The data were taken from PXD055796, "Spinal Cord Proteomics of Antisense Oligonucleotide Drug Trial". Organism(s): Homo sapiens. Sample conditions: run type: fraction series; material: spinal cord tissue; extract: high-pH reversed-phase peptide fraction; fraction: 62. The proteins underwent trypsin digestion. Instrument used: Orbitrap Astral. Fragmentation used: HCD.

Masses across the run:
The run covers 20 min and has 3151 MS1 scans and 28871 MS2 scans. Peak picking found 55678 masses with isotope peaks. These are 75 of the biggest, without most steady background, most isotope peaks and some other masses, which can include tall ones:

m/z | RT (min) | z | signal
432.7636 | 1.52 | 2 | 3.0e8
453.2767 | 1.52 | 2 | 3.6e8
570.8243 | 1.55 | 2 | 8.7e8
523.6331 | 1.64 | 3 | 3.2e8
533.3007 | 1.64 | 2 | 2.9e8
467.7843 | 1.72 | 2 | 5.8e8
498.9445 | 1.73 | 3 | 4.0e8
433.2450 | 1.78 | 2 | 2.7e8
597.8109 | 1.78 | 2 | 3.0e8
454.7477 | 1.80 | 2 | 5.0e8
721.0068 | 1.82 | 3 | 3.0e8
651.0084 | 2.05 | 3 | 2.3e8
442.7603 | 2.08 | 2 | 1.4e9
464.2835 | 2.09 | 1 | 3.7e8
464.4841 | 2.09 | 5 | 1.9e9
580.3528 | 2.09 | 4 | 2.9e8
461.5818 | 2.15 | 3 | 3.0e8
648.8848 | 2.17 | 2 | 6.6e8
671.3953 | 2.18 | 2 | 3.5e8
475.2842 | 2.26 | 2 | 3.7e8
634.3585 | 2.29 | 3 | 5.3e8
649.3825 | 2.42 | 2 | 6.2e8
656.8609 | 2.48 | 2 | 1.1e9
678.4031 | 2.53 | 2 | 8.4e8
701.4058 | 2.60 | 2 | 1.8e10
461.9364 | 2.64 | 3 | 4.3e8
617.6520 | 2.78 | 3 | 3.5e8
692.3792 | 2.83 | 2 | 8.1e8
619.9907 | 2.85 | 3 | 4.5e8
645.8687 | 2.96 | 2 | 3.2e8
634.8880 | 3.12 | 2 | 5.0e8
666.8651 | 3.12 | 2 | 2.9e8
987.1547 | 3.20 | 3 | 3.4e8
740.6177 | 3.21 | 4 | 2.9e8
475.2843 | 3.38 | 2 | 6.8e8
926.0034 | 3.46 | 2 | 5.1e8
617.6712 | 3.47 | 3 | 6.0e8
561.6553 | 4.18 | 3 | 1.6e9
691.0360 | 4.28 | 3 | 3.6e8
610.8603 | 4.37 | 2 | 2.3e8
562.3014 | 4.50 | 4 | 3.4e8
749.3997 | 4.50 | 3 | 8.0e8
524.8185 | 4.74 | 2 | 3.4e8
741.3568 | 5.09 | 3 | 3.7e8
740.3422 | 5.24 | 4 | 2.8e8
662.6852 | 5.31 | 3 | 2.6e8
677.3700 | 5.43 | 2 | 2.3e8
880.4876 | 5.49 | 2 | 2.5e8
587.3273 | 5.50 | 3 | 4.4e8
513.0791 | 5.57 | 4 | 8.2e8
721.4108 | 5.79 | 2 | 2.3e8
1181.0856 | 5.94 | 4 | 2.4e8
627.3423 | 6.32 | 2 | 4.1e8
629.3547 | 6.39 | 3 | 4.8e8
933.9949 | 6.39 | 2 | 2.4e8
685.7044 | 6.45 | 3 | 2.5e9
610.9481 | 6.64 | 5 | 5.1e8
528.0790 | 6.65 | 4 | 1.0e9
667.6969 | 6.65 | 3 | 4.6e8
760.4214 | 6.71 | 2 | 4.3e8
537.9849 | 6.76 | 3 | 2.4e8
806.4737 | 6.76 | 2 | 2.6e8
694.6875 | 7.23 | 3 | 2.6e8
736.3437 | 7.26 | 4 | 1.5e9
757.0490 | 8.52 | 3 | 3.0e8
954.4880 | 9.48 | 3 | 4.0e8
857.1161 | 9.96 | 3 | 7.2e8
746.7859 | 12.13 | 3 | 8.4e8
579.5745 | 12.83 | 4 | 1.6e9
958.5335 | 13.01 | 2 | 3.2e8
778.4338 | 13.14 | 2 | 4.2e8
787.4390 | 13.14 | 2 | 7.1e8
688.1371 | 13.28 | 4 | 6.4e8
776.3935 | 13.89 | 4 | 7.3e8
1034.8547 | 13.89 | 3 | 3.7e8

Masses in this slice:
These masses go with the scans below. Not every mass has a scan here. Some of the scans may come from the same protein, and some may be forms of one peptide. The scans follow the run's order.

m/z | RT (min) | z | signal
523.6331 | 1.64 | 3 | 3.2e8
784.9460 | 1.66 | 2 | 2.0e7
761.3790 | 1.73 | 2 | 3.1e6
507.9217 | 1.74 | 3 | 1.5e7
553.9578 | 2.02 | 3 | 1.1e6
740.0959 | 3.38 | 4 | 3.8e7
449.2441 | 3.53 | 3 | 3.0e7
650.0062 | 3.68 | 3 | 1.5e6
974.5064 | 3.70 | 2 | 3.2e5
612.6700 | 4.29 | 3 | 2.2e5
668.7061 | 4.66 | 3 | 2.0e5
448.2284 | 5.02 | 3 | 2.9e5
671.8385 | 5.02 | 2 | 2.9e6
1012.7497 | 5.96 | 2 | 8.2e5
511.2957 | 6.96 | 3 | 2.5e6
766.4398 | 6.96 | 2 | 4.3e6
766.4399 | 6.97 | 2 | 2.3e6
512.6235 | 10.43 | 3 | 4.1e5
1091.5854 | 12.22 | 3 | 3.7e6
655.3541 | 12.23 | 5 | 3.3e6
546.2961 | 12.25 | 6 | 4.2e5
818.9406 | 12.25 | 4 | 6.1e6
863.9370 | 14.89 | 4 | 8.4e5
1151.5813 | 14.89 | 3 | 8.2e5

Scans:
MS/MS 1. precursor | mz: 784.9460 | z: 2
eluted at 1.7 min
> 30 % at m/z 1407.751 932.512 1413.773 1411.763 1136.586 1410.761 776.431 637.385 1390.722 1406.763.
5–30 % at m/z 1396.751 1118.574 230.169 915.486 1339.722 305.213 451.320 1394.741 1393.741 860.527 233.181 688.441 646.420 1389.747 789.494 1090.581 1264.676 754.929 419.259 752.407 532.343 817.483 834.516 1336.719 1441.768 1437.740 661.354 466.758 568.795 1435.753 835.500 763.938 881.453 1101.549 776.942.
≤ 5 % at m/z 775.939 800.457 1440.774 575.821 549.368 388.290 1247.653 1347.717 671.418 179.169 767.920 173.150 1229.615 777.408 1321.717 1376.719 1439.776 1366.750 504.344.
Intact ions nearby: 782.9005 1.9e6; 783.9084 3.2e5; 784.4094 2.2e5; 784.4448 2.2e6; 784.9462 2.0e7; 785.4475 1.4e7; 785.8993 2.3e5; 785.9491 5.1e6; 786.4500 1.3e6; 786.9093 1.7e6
Peak labels: 451.320 = y1 +K[TMTpro] | 637.385 = y3 +GE | 752.407 = y4 +D | 881.453 = y5 +E | 575.821 = y7(2+) +LR | 419.259 = b1 +[TMTpro]-N | 532.343 = b2 +L | 688.441 = b3 +R | 817.483 = b4 +E | 932.512 = b5 +D | 466.758 = b5(2+) | 1118.574 = b7 +GE | 671.418 = b3-NH3 | 800.457 = b4-NH3 | 915.486 = b5-NH3 | 1101.549 = b7-NH3 | 504.344 = a2 | 789.494 = a4 | 1090.581 = a7 | 775.939 = prec-H2O(2+) | 776.431 = prec-NH3(2+) | 305.213 = cleaved tag
Proposed sequence: [TMTpro]-NLREDGEK[TMTpro] (0.99)

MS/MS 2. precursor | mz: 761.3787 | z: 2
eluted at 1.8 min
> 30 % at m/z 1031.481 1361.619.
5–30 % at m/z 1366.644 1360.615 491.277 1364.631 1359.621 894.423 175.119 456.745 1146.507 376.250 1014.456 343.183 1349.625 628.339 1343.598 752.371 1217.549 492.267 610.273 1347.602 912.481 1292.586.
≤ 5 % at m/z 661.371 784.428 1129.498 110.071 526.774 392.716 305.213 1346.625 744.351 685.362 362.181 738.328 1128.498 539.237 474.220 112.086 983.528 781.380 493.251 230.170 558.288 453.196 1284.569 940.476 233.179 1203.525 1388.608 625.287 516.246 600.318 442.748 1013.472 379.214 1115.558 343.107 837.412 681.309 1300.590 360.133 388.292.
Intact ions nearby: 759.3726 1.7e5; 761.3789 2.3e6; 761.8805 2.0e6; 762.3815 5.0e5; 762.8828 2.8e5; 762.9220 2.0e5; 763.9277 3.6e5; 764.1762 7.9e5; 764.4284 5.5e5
Peak labels: 175.119 = y1 +R | 379.214 = y3 +FG | 539.237 = y4 +C[Carbamidomethyl] | 610.273 = y5 +A | 738.328 = y6 +Q | 837.412 = y7 +V | 894.423 = y8 +G | 1031.481 = y9 +H | 516.246 = y9(2+) | 1146.507 = y10 +D | 376.250 = b1 +[TMTpro]-A | 491.277 = b2 +D | 628.339 = b3 +H | 685.362 = b4 +G | 784.428 = b5 +V | 392.716 = b5(2+) | 912.481 = b6 +Q | 456.745 = b6(2+) | 983.528 = b7 +A | 492.267 = b7(2+) | 362.181 = y3-NH3 | 1014.456 = y9-NH3 | 1128.498 = y10-H2O | 1129.498 = y10-NH3 | 752.371 = prec-H2O(2+) | 360.133 = internal QAC[Carbamidomethyl] | 110.071 = Imm-H | 112.086 = Imm-R-NH3 | 305.213 = cleaved tag
Proposed sequence: [TMTpro]-ADHGVQAC[Carbamidomethyl]FGR (0.99)

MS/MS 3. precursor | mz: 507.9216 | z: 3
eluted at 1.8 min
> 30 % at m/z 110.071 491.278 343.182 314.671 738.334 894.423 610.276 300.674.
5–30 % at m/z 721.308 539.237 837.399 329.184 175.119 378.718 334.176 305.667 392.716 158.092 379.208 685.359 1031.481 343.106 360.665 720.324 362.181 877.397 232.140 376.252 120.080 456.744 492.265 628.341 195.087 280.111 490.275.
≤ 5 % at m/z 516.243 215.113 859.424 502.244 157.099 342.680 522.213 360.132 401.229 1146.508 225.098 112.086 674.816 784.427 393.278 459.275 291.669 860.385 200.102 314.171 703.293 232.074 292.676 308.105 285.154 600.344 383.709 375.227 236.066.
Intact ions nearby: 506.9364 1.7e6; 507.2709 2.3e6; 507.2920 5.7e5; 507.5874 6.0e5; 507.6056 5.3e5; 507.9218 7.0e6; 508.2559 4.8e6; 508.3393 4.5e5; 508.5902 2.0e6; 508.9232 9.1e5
The same neutral mass as scan 2, in a different charge state and at about the same time. The peaks in common include that scan's y4, y5, y6, y7, y8, y9, y9(2+) and y10.
Peak labels: 175.119 = y1 +R | 232.140 = y2 +G | 379.208 = y3 +F | 539.237 = y4 +C[Carbamidomethyl] | 610.276 = y5 +A | 738.334 = y6 +Q | 837.399 = y7 +V | 894.423 = y8 +G | 1031.481 = y9 +H | 516.243 = y9(2+) | 1146.508 = y10 +D | 376.252 = b1 +[TMTpro]-A | 491.278 = b2 +D | 628.341 = b3 +H | 314.671 = b3(2+) | 685.359 = b4 +G | 343.182 = b4(2+) | 784.427 = b5 +V | 392.716 = b5(2+) | 456.744 = b6(2+) +Q | 492.265 = b7(2+) +A | 158.092 = y1-NH3 | 215.113 = y2-NH3 | 362.181 = y3-NH3 | 522.213 = y4-NH3 | 721.308 = y6-NH3 | 877.397 = y8-NH3 | 305.667 = b3-H2O(2+) | 334.176 = b4-H2O(2+) | 383.709 = b5-H2O(2+) | 600.344 = a3 | 502.244 = prec-NH3(3+) | 195.087 = internal HG | 200.102 = internal QA | 232.074 = internal AC[Carbamidomethyl] | 280.111 = internal C[Carbamidomethyl]F-CO | 285.154 = internal GVQ | 308.105 = internal C[Carbamidomethyl]F | 360.132 = internal QAC[Carbamidomethyl] | 110.071 = Imm-H | 112.086 = Imm-R-NH3 | 120.080 = Imm-F
Proposed sequence: [TMTpro]-ADHGVQAC[Carbamidomethyl]FGR (0.99)

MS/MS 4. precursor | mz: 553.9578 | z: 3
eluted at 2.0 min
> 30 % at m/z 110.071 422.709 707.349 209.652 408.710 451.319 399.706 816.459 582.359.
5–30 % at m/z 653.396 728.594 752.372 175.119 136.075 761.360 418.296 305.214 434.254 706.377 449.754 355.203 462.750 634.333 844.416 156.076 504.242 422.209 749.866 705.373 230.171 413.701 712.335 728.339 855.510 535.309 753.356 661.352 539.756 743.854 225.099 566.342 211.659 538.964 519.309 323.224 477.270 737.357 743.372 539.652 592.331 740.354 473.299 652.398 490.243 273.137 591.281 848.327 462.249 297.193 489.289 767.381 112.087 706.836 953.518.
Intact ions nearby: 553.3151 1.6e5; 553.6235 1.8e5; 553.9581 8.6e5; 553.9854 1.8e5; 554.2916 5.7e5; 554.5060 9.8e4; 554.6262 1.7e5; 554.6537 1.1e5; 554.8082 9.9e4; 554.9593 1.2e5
Peak labels: 451.319 = y1 +K[TMTpro] | 582.359 = y2 +M | 653.396 = y3 +A | 816.459 = y4 +Y | 953.518 = y5 +H | 477.270 = y5(2+) | 434.254 = b1 +[TMTpro]-E | 535.309 = b2 +T | 592.331 = b3 +G | 707.349 = b4 +N[Deamidated] | 844.416 = b5 +H | 422.709 = b5(2+) | 504.242 = b6(2+) +Y | 539.756 = b7(2+) +A | 413.701 = b5-H2O(2+) | 110.071 = Imm-H | 136.075 = Imm-Y | 305.214 = cleaved tag
Proposed sequence: [TMTpro]-ETGN[Deamidated]HYAMK[TMTpro] (0.99)

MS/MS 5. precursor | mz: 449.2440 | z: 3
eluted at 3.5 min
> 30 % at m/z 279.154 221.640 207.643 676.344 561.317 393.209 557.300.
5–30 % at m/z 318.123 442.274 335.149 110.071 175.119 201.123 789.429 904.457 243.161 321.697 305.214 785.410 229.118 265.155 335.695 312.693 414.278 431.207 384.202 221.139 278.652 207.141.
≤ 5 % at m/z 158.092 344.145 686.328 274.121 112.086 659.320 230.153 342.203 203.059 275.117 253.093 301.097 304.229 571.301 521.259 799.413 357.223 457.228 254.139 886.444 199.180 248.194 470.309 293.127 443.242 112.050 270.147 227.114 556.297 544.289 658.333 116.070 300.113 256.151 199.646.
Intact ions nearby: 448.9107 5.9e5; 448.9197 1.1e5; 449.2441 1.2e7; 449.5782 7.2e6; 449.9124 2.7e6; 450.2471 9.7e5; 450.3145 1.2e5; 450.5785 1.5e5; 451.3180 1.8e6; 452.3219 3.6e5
Peak labels: 175.119 = y1 +R | 335.149 = y2 +C[Carbamidomethyl] | 561.317 = y4 +LI | 676.344 = y5 +D | 789.429 = y6 +L | 904.457 = y7 +D | 442.274 = b1 +[TMTpro]-H | 221.640 = b1(2+) | 557.300 = b2 +D | 279.154 = b2(2+) | 335.695 = b3(2+) +L | 785.410 = b4 +D | 393.209 = b4(2+) | 158.092 = y1-NH3 | 318.123 = y2-NH3 | 431.207 = y3-NH3 | 544.289 = y4-NH3 | 658.333 = y5-H2O | 659.320 = y5-NH3 | 886.444 = y7-H2O | 270.147 = b2-H2O(2+) | 384.202 = b4-H2O(2+) | 414.278 = a1 | 443.242 = prec-H2O(3+) | 201.123 = internal DL-CO | 229.118 = internal DL | 274.121 = internal IC[Carbamidomethyl] | 342.203 = internal LDL | 344.145 = internal DLD | 457.228 = internal DLDL | 110.071 = Imm-H | 112.086 = Imm-R-NH3 | 305.214 = cleaved tag
Proposed sequence: [TMTpro]-HDLDLIC[Carbamidomethyl]R (0.99)

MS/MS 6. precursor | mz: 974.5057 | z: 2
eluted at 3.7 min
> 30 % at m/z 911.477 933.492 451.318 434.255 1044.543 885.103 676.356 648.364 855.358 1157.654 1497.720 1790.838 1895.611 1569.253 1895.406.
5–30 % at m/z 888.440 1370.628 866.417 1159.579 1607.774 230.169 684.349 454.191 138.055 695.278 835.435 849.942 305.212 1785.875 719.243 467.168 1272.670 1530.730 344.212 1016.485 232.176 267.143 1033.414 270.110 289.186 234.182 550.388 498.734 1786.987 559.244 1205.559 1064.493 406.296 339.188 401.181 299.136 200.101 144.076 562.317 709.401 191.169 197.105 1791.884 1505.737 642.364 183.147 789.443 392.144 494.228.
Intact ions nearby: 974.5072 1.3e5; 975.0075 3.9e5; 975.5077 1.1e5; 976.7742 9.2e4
Peak labels: 451.318 = y1 +K[TMTpro] | 550.388 = y2 +V | 1044.543 = y7 | 1159.579 = y8 +D | 1272.670 = y9 +I | 434.255 = b1 +[TMTpro]-E | 562.317 = b2 +Q | 676.356 = b3 +N | 789.443 = b4 +I | 1064.493 = b6 +DC[Carbamidomethyl] | 1497.720 = b11 | 648.364 = a3 | 305.212 = cleaved tag
Proposed sequence: [TMTpro]-EQNIDC[Carbamidomethyl]GGGYVK[TMTpro] (0.99)

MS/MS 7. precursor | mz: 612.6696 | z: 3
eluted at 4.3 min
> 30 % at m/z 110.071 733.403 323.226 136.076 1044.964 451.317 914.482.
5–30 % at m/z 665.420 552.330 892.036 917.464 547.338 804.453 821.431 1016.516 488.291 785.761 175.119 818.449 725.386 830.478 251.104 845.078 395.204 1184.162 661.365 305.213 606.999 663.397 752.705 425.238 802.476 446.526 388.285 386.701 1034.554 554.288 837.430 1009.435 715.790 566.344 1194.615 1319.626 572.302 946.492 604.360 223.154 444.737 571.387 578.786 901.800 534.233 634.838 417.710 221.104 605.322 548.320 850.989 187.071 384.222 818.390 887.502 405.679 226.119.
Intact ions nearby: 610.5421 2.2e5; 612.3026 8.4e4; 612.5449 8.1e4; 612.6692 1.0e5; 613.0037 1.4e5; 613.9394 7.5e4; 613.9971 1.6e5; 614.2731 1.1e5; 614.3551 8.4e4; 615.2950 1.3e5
Peak labels: no assignments
Proposed sequence: unidentified

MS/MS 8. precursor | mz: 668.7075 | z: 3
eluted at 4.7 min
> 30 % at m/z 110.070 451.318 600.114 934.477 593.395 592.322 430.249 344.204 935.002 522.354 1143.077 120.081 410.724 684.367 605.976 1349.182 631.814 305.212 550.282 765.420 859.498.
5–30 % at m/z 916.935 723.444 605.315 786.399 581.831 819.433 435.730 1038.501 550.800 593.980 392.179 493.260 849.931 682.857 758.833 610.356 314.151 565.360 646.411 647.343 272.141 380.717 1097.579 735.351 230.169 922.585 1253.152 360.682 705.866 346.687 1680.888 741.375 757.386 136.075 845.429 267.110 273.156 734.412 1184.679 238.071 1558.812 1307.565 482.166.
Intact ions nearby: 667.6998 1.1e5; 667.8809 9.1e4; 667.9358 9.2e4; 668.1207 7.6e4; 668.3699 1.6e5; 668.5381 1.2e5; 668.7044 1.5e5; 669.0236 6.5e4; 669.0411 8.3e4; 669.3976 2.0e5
Peak labels: no assignments
Proposed sequence: no peptide assigned

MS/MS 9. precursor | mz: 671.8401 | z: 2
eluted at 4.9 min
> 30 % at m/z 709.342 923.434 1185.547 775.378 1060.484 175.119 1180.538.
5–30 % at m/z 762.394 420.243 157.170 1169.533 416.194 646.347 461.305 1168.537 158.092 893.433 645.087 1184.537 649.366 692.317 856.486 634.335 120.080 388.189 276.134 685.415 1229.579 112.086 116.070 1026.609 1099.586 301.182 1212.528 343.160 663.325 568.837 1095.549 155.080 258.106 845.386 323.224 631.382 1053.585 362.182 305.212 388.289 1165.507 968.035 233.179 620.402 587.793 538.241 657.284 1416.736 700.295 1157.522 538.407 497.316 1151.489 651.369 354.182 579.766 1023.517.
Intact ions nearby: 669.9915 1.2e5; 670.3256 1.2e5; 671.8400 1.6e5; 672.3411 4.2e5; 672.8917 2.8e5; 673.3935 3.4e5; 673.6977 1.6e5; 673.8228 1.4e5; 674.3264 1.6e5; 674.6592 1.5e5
Peak labels: 175.119 = y1 +R | 709.342 = y5 | 923.434 = y7 +VD | 420.243 = b1 +[TMTpro]-D | 634.335 = b3 +VD | 762.394 = b4 +Q | 893.433 = b5 +M | 158.092 = y1-NH3 | 692.317 = y5-NH3 | 663.325 = prec-NH3(2+) | 343.160 = internal VDQ | 112.086 = Imm-R-NH3 | 120.080 = Imm-F | 305.212 = cleaved tag
Proposed sequence: [TMTpro]-DVDQMFQR (0.98)

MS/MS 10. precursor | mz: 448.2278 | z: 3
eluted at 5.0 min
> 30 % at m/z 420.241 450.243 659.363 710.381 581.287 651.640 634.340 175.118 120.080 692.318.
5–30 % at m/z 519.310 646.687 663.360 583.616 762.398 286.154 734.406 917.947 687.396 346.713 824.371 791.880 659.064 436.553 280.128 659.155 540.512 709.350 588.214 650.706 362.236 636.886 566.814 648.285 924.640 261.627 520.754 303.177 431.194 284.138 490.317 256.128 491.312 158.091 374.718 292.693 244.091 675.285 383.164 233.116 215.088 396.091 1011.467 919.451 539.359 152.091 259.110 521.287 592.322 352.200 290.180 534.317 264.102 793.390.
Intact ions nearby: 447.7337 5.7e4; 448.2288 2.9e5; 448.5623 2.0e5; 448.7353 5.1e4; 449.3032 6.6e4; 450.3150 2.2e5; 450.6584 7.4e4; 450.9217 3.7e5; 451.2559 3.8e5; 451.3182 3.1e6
Same neutral mass as scan 9, at another charge and at about the same time. The peaks in common include scan 9's b1, b3, b4, y1 and y5.
Peak labels: 175.118 = y1 +R | 303.177 = y2 +Q | 152.091 = y2(2+) | 450.243 = y3 +F | 581.287 = y4 +M | 709.350 = y5 +Q | 824.371 = y6 +D | 420.241 = b1 +[TMTpro]-D | 519.310 = b2 +V | 634.340 = b3 +D | 762.398 = b4 +Q | 158.091 = y1-NH3 | 286.154 = y2-NH3 | 692.318 = y5-NH3 | 491.312 = a2 | 244.091 = internal DQ | 120.080 = Imm-F
Proposed sequence: [TMTpro]-DVDQMFQR (0.99)

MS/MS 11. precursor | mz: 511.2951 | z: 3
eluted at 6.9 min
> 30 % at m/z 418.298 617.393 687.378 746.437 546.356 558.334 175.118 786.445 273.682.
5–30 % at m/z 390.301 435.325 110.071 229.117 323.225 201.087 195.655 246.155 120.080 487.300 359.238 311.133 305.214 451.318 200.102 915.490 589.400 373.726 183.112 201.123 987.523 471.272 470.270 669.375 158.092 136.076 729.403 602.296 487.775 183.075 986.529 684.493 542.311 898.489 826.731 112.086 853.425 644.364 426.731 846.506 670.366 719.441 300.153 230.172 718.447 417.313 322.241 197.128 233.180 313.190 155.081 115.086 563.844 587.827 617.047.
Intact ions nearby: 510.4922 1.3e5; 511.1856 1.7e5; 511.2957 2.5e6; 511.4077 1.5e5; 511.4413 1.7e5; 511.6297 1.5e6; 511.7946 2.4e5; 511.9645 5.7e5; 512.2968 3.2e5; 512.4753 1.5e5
Peak labels: 175.118 = y1 +R | 246.155 = y2 +A | 359.238 = y3 +L | 487.300 = y4 +Q | 558.334 = y5 +A | 687.378 = y6 +E | 786.445 = y7 +V | 915.490 = y8 +E | 986.529 = y9 +A | 418.298 = b1 +[TMTpro]-I | 546.356 = b2 +Q | 617.393 = b3 +A | 746.437 = b4 +E | 158.092 = y1-NH3 | 470.270 = y4-NH3 | 669.375 = y6-H2O | 729.403 = b4-NH3 | 390.301 = a1 | 589.400 = a3 | 183.075 = internal AE-H2O | 200.102 = internal QA | 201.087 = internal AE | 201.123 = internal EV-CO | 229.117 = internal EV | 300.153 = internal AEV | 112.086 = Imm-R-NH3 | 305.214 = cleaved tag
Proposed sequence: [TMTpro]-IQAEVEAQLAR (0.99)

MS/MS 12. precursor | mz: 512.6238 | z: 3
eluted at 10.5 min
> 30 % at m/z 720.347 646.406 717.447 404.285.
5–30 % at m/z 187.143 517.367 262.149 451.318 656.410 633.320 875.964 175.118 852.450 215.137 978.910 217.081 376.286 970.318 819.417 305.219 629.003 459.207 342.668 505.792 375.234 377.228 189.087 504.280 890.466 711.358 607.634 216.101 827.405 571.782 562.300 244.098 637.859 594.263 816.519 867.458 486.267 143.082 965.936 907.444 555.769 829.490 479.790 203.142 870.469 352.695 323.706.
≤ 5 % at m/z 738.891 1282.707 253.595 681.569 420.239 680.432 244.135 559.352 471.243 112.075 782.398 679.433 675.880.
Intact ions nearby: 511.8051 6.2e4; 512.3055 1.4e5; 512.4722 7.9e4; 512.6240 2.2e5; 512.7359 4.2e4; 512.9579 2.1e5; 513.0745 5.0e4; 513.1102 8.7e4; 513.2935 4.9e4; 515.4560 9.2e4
Peak labels: 175.118 = y1 +R | 262.149 = y2 +S | 375.234 = y3 +L | 504.280 = y4 +E | 633.320 = y5 +E | 720.347 = y6 +S | 819.417 = y7 +V | 890.466 = y8 +A | 404.285 = b1 +[TMTpro]-V | 517.367 = b2 +I | 646.406 = b3 +E | 717.447 = b4 +A | 816.519 = b5 +V | 486.267 = y4-H2O | 376.286 = a1 | 189.087 = internal SE-CO | 217.081 = internal SE | 459.207 = internal SEEL
Proposed sequence: [TMTpro]-VIEAVSEELSR (0.99)

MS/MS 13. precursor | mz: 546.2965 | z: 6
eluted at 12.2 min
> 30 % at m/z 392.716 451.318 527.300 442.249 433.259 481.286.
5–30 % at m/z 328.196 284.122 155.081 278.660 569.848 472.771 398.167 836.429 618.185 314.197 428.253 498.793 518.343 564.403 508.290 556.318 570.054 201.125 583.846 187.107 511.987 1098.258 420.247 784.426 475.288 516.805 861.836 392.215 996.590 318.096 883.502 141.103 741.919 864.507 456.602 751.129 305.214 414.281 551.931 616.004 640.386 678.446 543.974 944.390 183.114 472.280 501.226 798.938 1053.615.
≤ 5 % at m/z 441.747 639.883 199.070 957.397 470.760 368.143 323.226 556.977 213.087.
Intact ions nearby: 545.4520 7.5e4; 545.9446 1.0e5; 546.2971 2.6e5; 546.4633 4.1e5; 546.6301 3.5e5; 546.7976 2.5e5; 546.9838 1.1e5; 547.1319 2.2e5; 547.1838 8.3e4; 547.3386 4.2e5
Peak labels: 451.318 = y1 +K[TMTpro] | 564.403 = y2 +L | 678.446 = y3 +N | 864.507 = y5 +GE | 481.286 = y6(2+) +P | 516.805 = y7(2+) +A | 556.318 = b2 +[TMTpro]-HN | 278.660 = b2(2+) | 328.196 = b3(2+) +V | 784.426 = b4 +E | 392.716 = b4(2+) | 883.502 = b5 +V | 442.249 = b5(2+) | 996.590 = b6 +L | 498.793 = b6(2+) | 1053.615 = b7 +G | 527.300 = b7(2+) | 583.846 = b8(2+) +I | 640.386 = b9(2+) +L | 798.938 = b12(2+) +SDD | 472.280 = y6-H2O(2+) | 472.771 = y6-NH3(2+) | 508.290 = y7-NH3(2+) | 414.281 = a1 | 155.081 = internal PG | 183.114 = internal LS-H2O | 201.125 = internal LS | 284.122 = internal PGE | 398.167 = internal PGEN | 305.214 = cleaved tag
Proposed sequence: [TMTpro]-HNVEVLGILSDDVETDTVAPGENLK[TMTpro] (0.99)

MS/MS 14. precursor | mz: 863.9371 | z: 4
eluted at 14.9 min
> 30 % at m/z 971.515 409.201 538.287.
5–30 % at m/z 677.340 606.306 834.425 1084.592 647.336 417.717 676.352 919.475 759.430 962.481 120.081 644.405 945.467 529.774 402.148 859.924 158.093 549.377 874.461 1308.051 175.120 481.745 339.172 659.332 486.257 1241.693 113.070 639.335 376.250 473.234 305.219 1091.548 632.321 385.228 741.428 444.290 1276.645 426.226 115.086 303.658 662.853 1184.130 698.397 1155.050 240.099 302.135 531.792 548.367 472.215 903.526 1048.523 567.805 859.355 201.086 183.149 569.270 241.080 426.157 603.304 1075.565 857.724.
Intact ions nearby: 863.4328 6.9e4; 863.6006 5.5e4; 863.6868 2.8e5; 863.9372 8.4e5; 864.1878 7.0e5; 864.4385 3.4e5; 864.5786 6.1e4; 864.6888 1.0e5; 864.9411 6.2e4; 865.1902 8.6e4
Peak labels: 175.120 = y1 +R | 444.290 = y4 +GVI | 644.405 = y6 +LS | 759.430 = y7 +D | 874.461 = y8 +D | 971.515 = y9 +P | 486.257 = y9(2+) | 1084.592 = y10 +L | 376.250 = b1 +[TMTpro]-A | 606.306 = b3 +DD | 677.340 = b4 +A | 962.481 = b6 +RQ[Deamidated] | 481.745 = b6(2+) | 1075.565 = b7 +L | 538.287 = b7(2+) | 647.336 = b9(2+) +FA | 158.093 = y1-NH3 | 741.428 = y7-H2O | 676.352 = y13-NH3(2+) | 659.332 = b4-H2O | 945.467 = b6-NH3 | 473.234 = b6-NH3(2+) | 529.774 = b7-NH3(2+) | 603.304 = b8-NH3(2+) | 1276.645 = b9-NH3 | 201.086 = internal AE | 302.135 = internal TAE | 472.215 = internal DARQ[Deamidated] | 120.081 = Imm-F
Proposed sequence: [TMTpro]-ADDARQ[Deamidated]LFALSC[Carbamidomethyl]TAEEQGVLPDDLSGVIR isolated at M+1 (0.90)

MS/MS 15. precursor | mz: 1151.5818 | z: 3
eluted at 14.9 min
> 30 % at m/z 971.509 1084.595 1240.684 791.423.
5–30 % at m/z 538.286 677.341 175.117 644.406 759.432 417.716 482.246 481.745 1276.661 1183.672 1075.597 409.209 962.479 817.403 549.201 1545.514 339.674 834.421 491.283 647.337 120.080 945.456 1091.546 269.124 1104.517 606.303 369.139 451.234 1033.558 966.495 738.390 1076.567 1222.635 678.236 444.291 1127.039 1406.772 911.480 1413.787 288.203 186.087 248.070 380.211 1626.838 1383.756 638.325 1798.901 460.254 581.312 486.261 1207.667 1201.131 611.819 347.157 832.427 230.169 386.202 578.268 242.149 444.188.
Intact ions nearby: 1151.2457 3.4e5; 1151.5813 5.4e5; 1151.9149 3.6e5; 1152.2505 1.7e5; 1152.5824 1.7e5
Peak labels: 175.117 = y1 +R | 288.203 = y2 +I | 444.291 = y4 +GV | 644.406 = y6 +LS | 759.432 = y7 +D | 971.509 = y9 +PD | 486.261 = y9(2+) | 1084.595 = y10 +L | 1183.672 = y11 +V | 1240.684 = y12 +G | 1626.838 = y15 +EEQ | 1798.901 = y17 +TA | 491.283 = b2 +[TMTpro]-AD | 606.303 = b3 +D | 677.341 = b4 +A | 962.479 = b6 +RQ[Deamidated] | 481.745 = b6(2+) | 538.286 = b7(2+) +L | 1222.635 = b8 +F | 611.819 = b8(2+) | 647.337 = b9(2+) +A | 1406.772 = b10 +L | 945.456 = b6-NH3 | 1276.661 = b9-NH3 | 638.325 = b9-H2O(2+) | 738.390 = b11-H2O(2+) | 186.087 = internal QG | 248.070 = internal SC[Carbamidomethyl] | 120.080 = Imm-F | 482.246 = b6(2+)+i
Proposed sequence: [TMTpro]-ADDARQ[Deamidated]LFALSC[Carbamidomethyl]TAEEQGVLPDDLSGVIR isolated at M+1 (0.90)

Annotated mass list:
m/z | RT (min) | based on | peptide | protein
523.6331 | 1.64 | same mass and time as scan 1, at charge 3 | [TMTpro]-NLREDGEK[TMTpro] | GNAI2 (or a close relative)
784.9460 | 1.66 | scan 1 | [TMTpro]-NLREDGEK[TMTpro] | GNAI2 (or a close relative)
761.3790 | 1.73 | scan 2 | [TMTpro]-ADHGVQAC[Carbamidomethyl]FGR | GNAI2
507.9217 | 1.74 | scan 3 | [TMTpro]-ADHGVQAC[Carbamidomethyl]FGR | GNAI2
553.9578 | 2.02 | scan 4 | [TMTpro]-ETGN[Deamidated]HYAMK[TMTpro] | PRKACA
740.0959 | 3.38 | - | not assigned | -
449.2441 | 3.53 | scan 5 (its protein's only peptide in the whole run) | [TMTpro]-HDLDLIC[Carbamidomethyl]R | PPP1CB (or a close relative) (rests on one peptide)
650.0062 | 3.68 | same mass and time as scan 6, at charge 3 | [TMTpro]-EQNIDC[Carbamidomethyl]GGGYVK[TMTpro] | CALR
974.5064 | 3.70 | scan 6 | [TMTpro]-EQNIDC[Carbamidomethyl]GGGYVK[TMTpro] | CALR
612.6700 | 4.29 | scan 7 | not assigned | -
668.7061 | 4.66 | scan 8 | not assigned | -
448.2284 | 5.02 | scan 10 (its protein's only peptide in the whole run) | [TMTpro]-DVDQMFQR | GBP2 (rests on one peptide)
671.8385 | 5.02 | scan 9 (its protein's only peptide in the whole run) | [TMTpro]-DVDQMFQR | GBP2 (rests on one peptide)
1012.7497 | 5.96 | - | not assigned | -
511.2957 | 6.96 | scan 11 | [TMTpro]-IQAEVEAQLAR | MYO6
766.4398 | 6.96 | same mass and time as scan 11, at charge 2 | [TMTpro]-IQAEVEAQLAR | MYO6
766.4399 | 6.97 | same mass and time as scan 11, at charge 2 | [TMTpro]-IQAEVEAQLAR | MYO6
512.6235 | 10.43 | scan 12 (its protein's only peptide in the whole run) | [TMTpro]-VIEAVSEELSR | EXOC2 (rests on one peptide)
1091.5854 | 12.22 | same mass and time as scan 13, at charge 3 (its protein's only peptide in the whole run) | [TMTpro]-HNVEVLGILSDDVETDTVAPGENLK[TMTpro] | GSPT1 (rests on one peptide)
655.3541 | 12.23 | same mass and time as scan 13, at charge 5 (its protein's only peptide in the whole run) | [TMTpro]-HNVEVLGILSDDVETDTVAPGENLK[TMTpro] | GSPT1 (rests on one peptide)
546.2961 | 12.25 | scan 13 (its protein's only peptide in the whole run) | [TMTpro]-HNVEVLGILSDDVETDTVAPGENLK[TMTpro] | GSPT1 (rests on one peptide)
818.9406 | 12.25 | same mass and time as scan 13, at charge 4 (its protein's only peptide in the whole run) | [TMTpro]-HNVEVLGILSDDVETDTVAPGENLK[TMTpro] | GSPT1 (rests on one peptide)
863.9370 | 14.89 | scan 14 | [TMTpro]-ADDARQ[Deamidated]LFALSC[Carbamidomethyl]TAEEQGVLPDDLSGVIR isolated at M+1 | GNAI2
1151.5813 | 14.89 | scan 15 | [TMTpro]-ADDARQ[Deamidated]LFALSC[Carbamidomethyl]TAEEQGVLPDDLSGVIR isolated at M+1 | GNAI2

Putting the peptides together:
- Scans 1, 2, 3, 14 and 15: 3 peptides of Guanine nucleotide-binding protein G(i) subunit alpha-2 (GNAI2, P04899). These scans cover residues 22-29, 101-129 and 133-143 of its 355 residues. 1 of the peptides could also come from a close relative.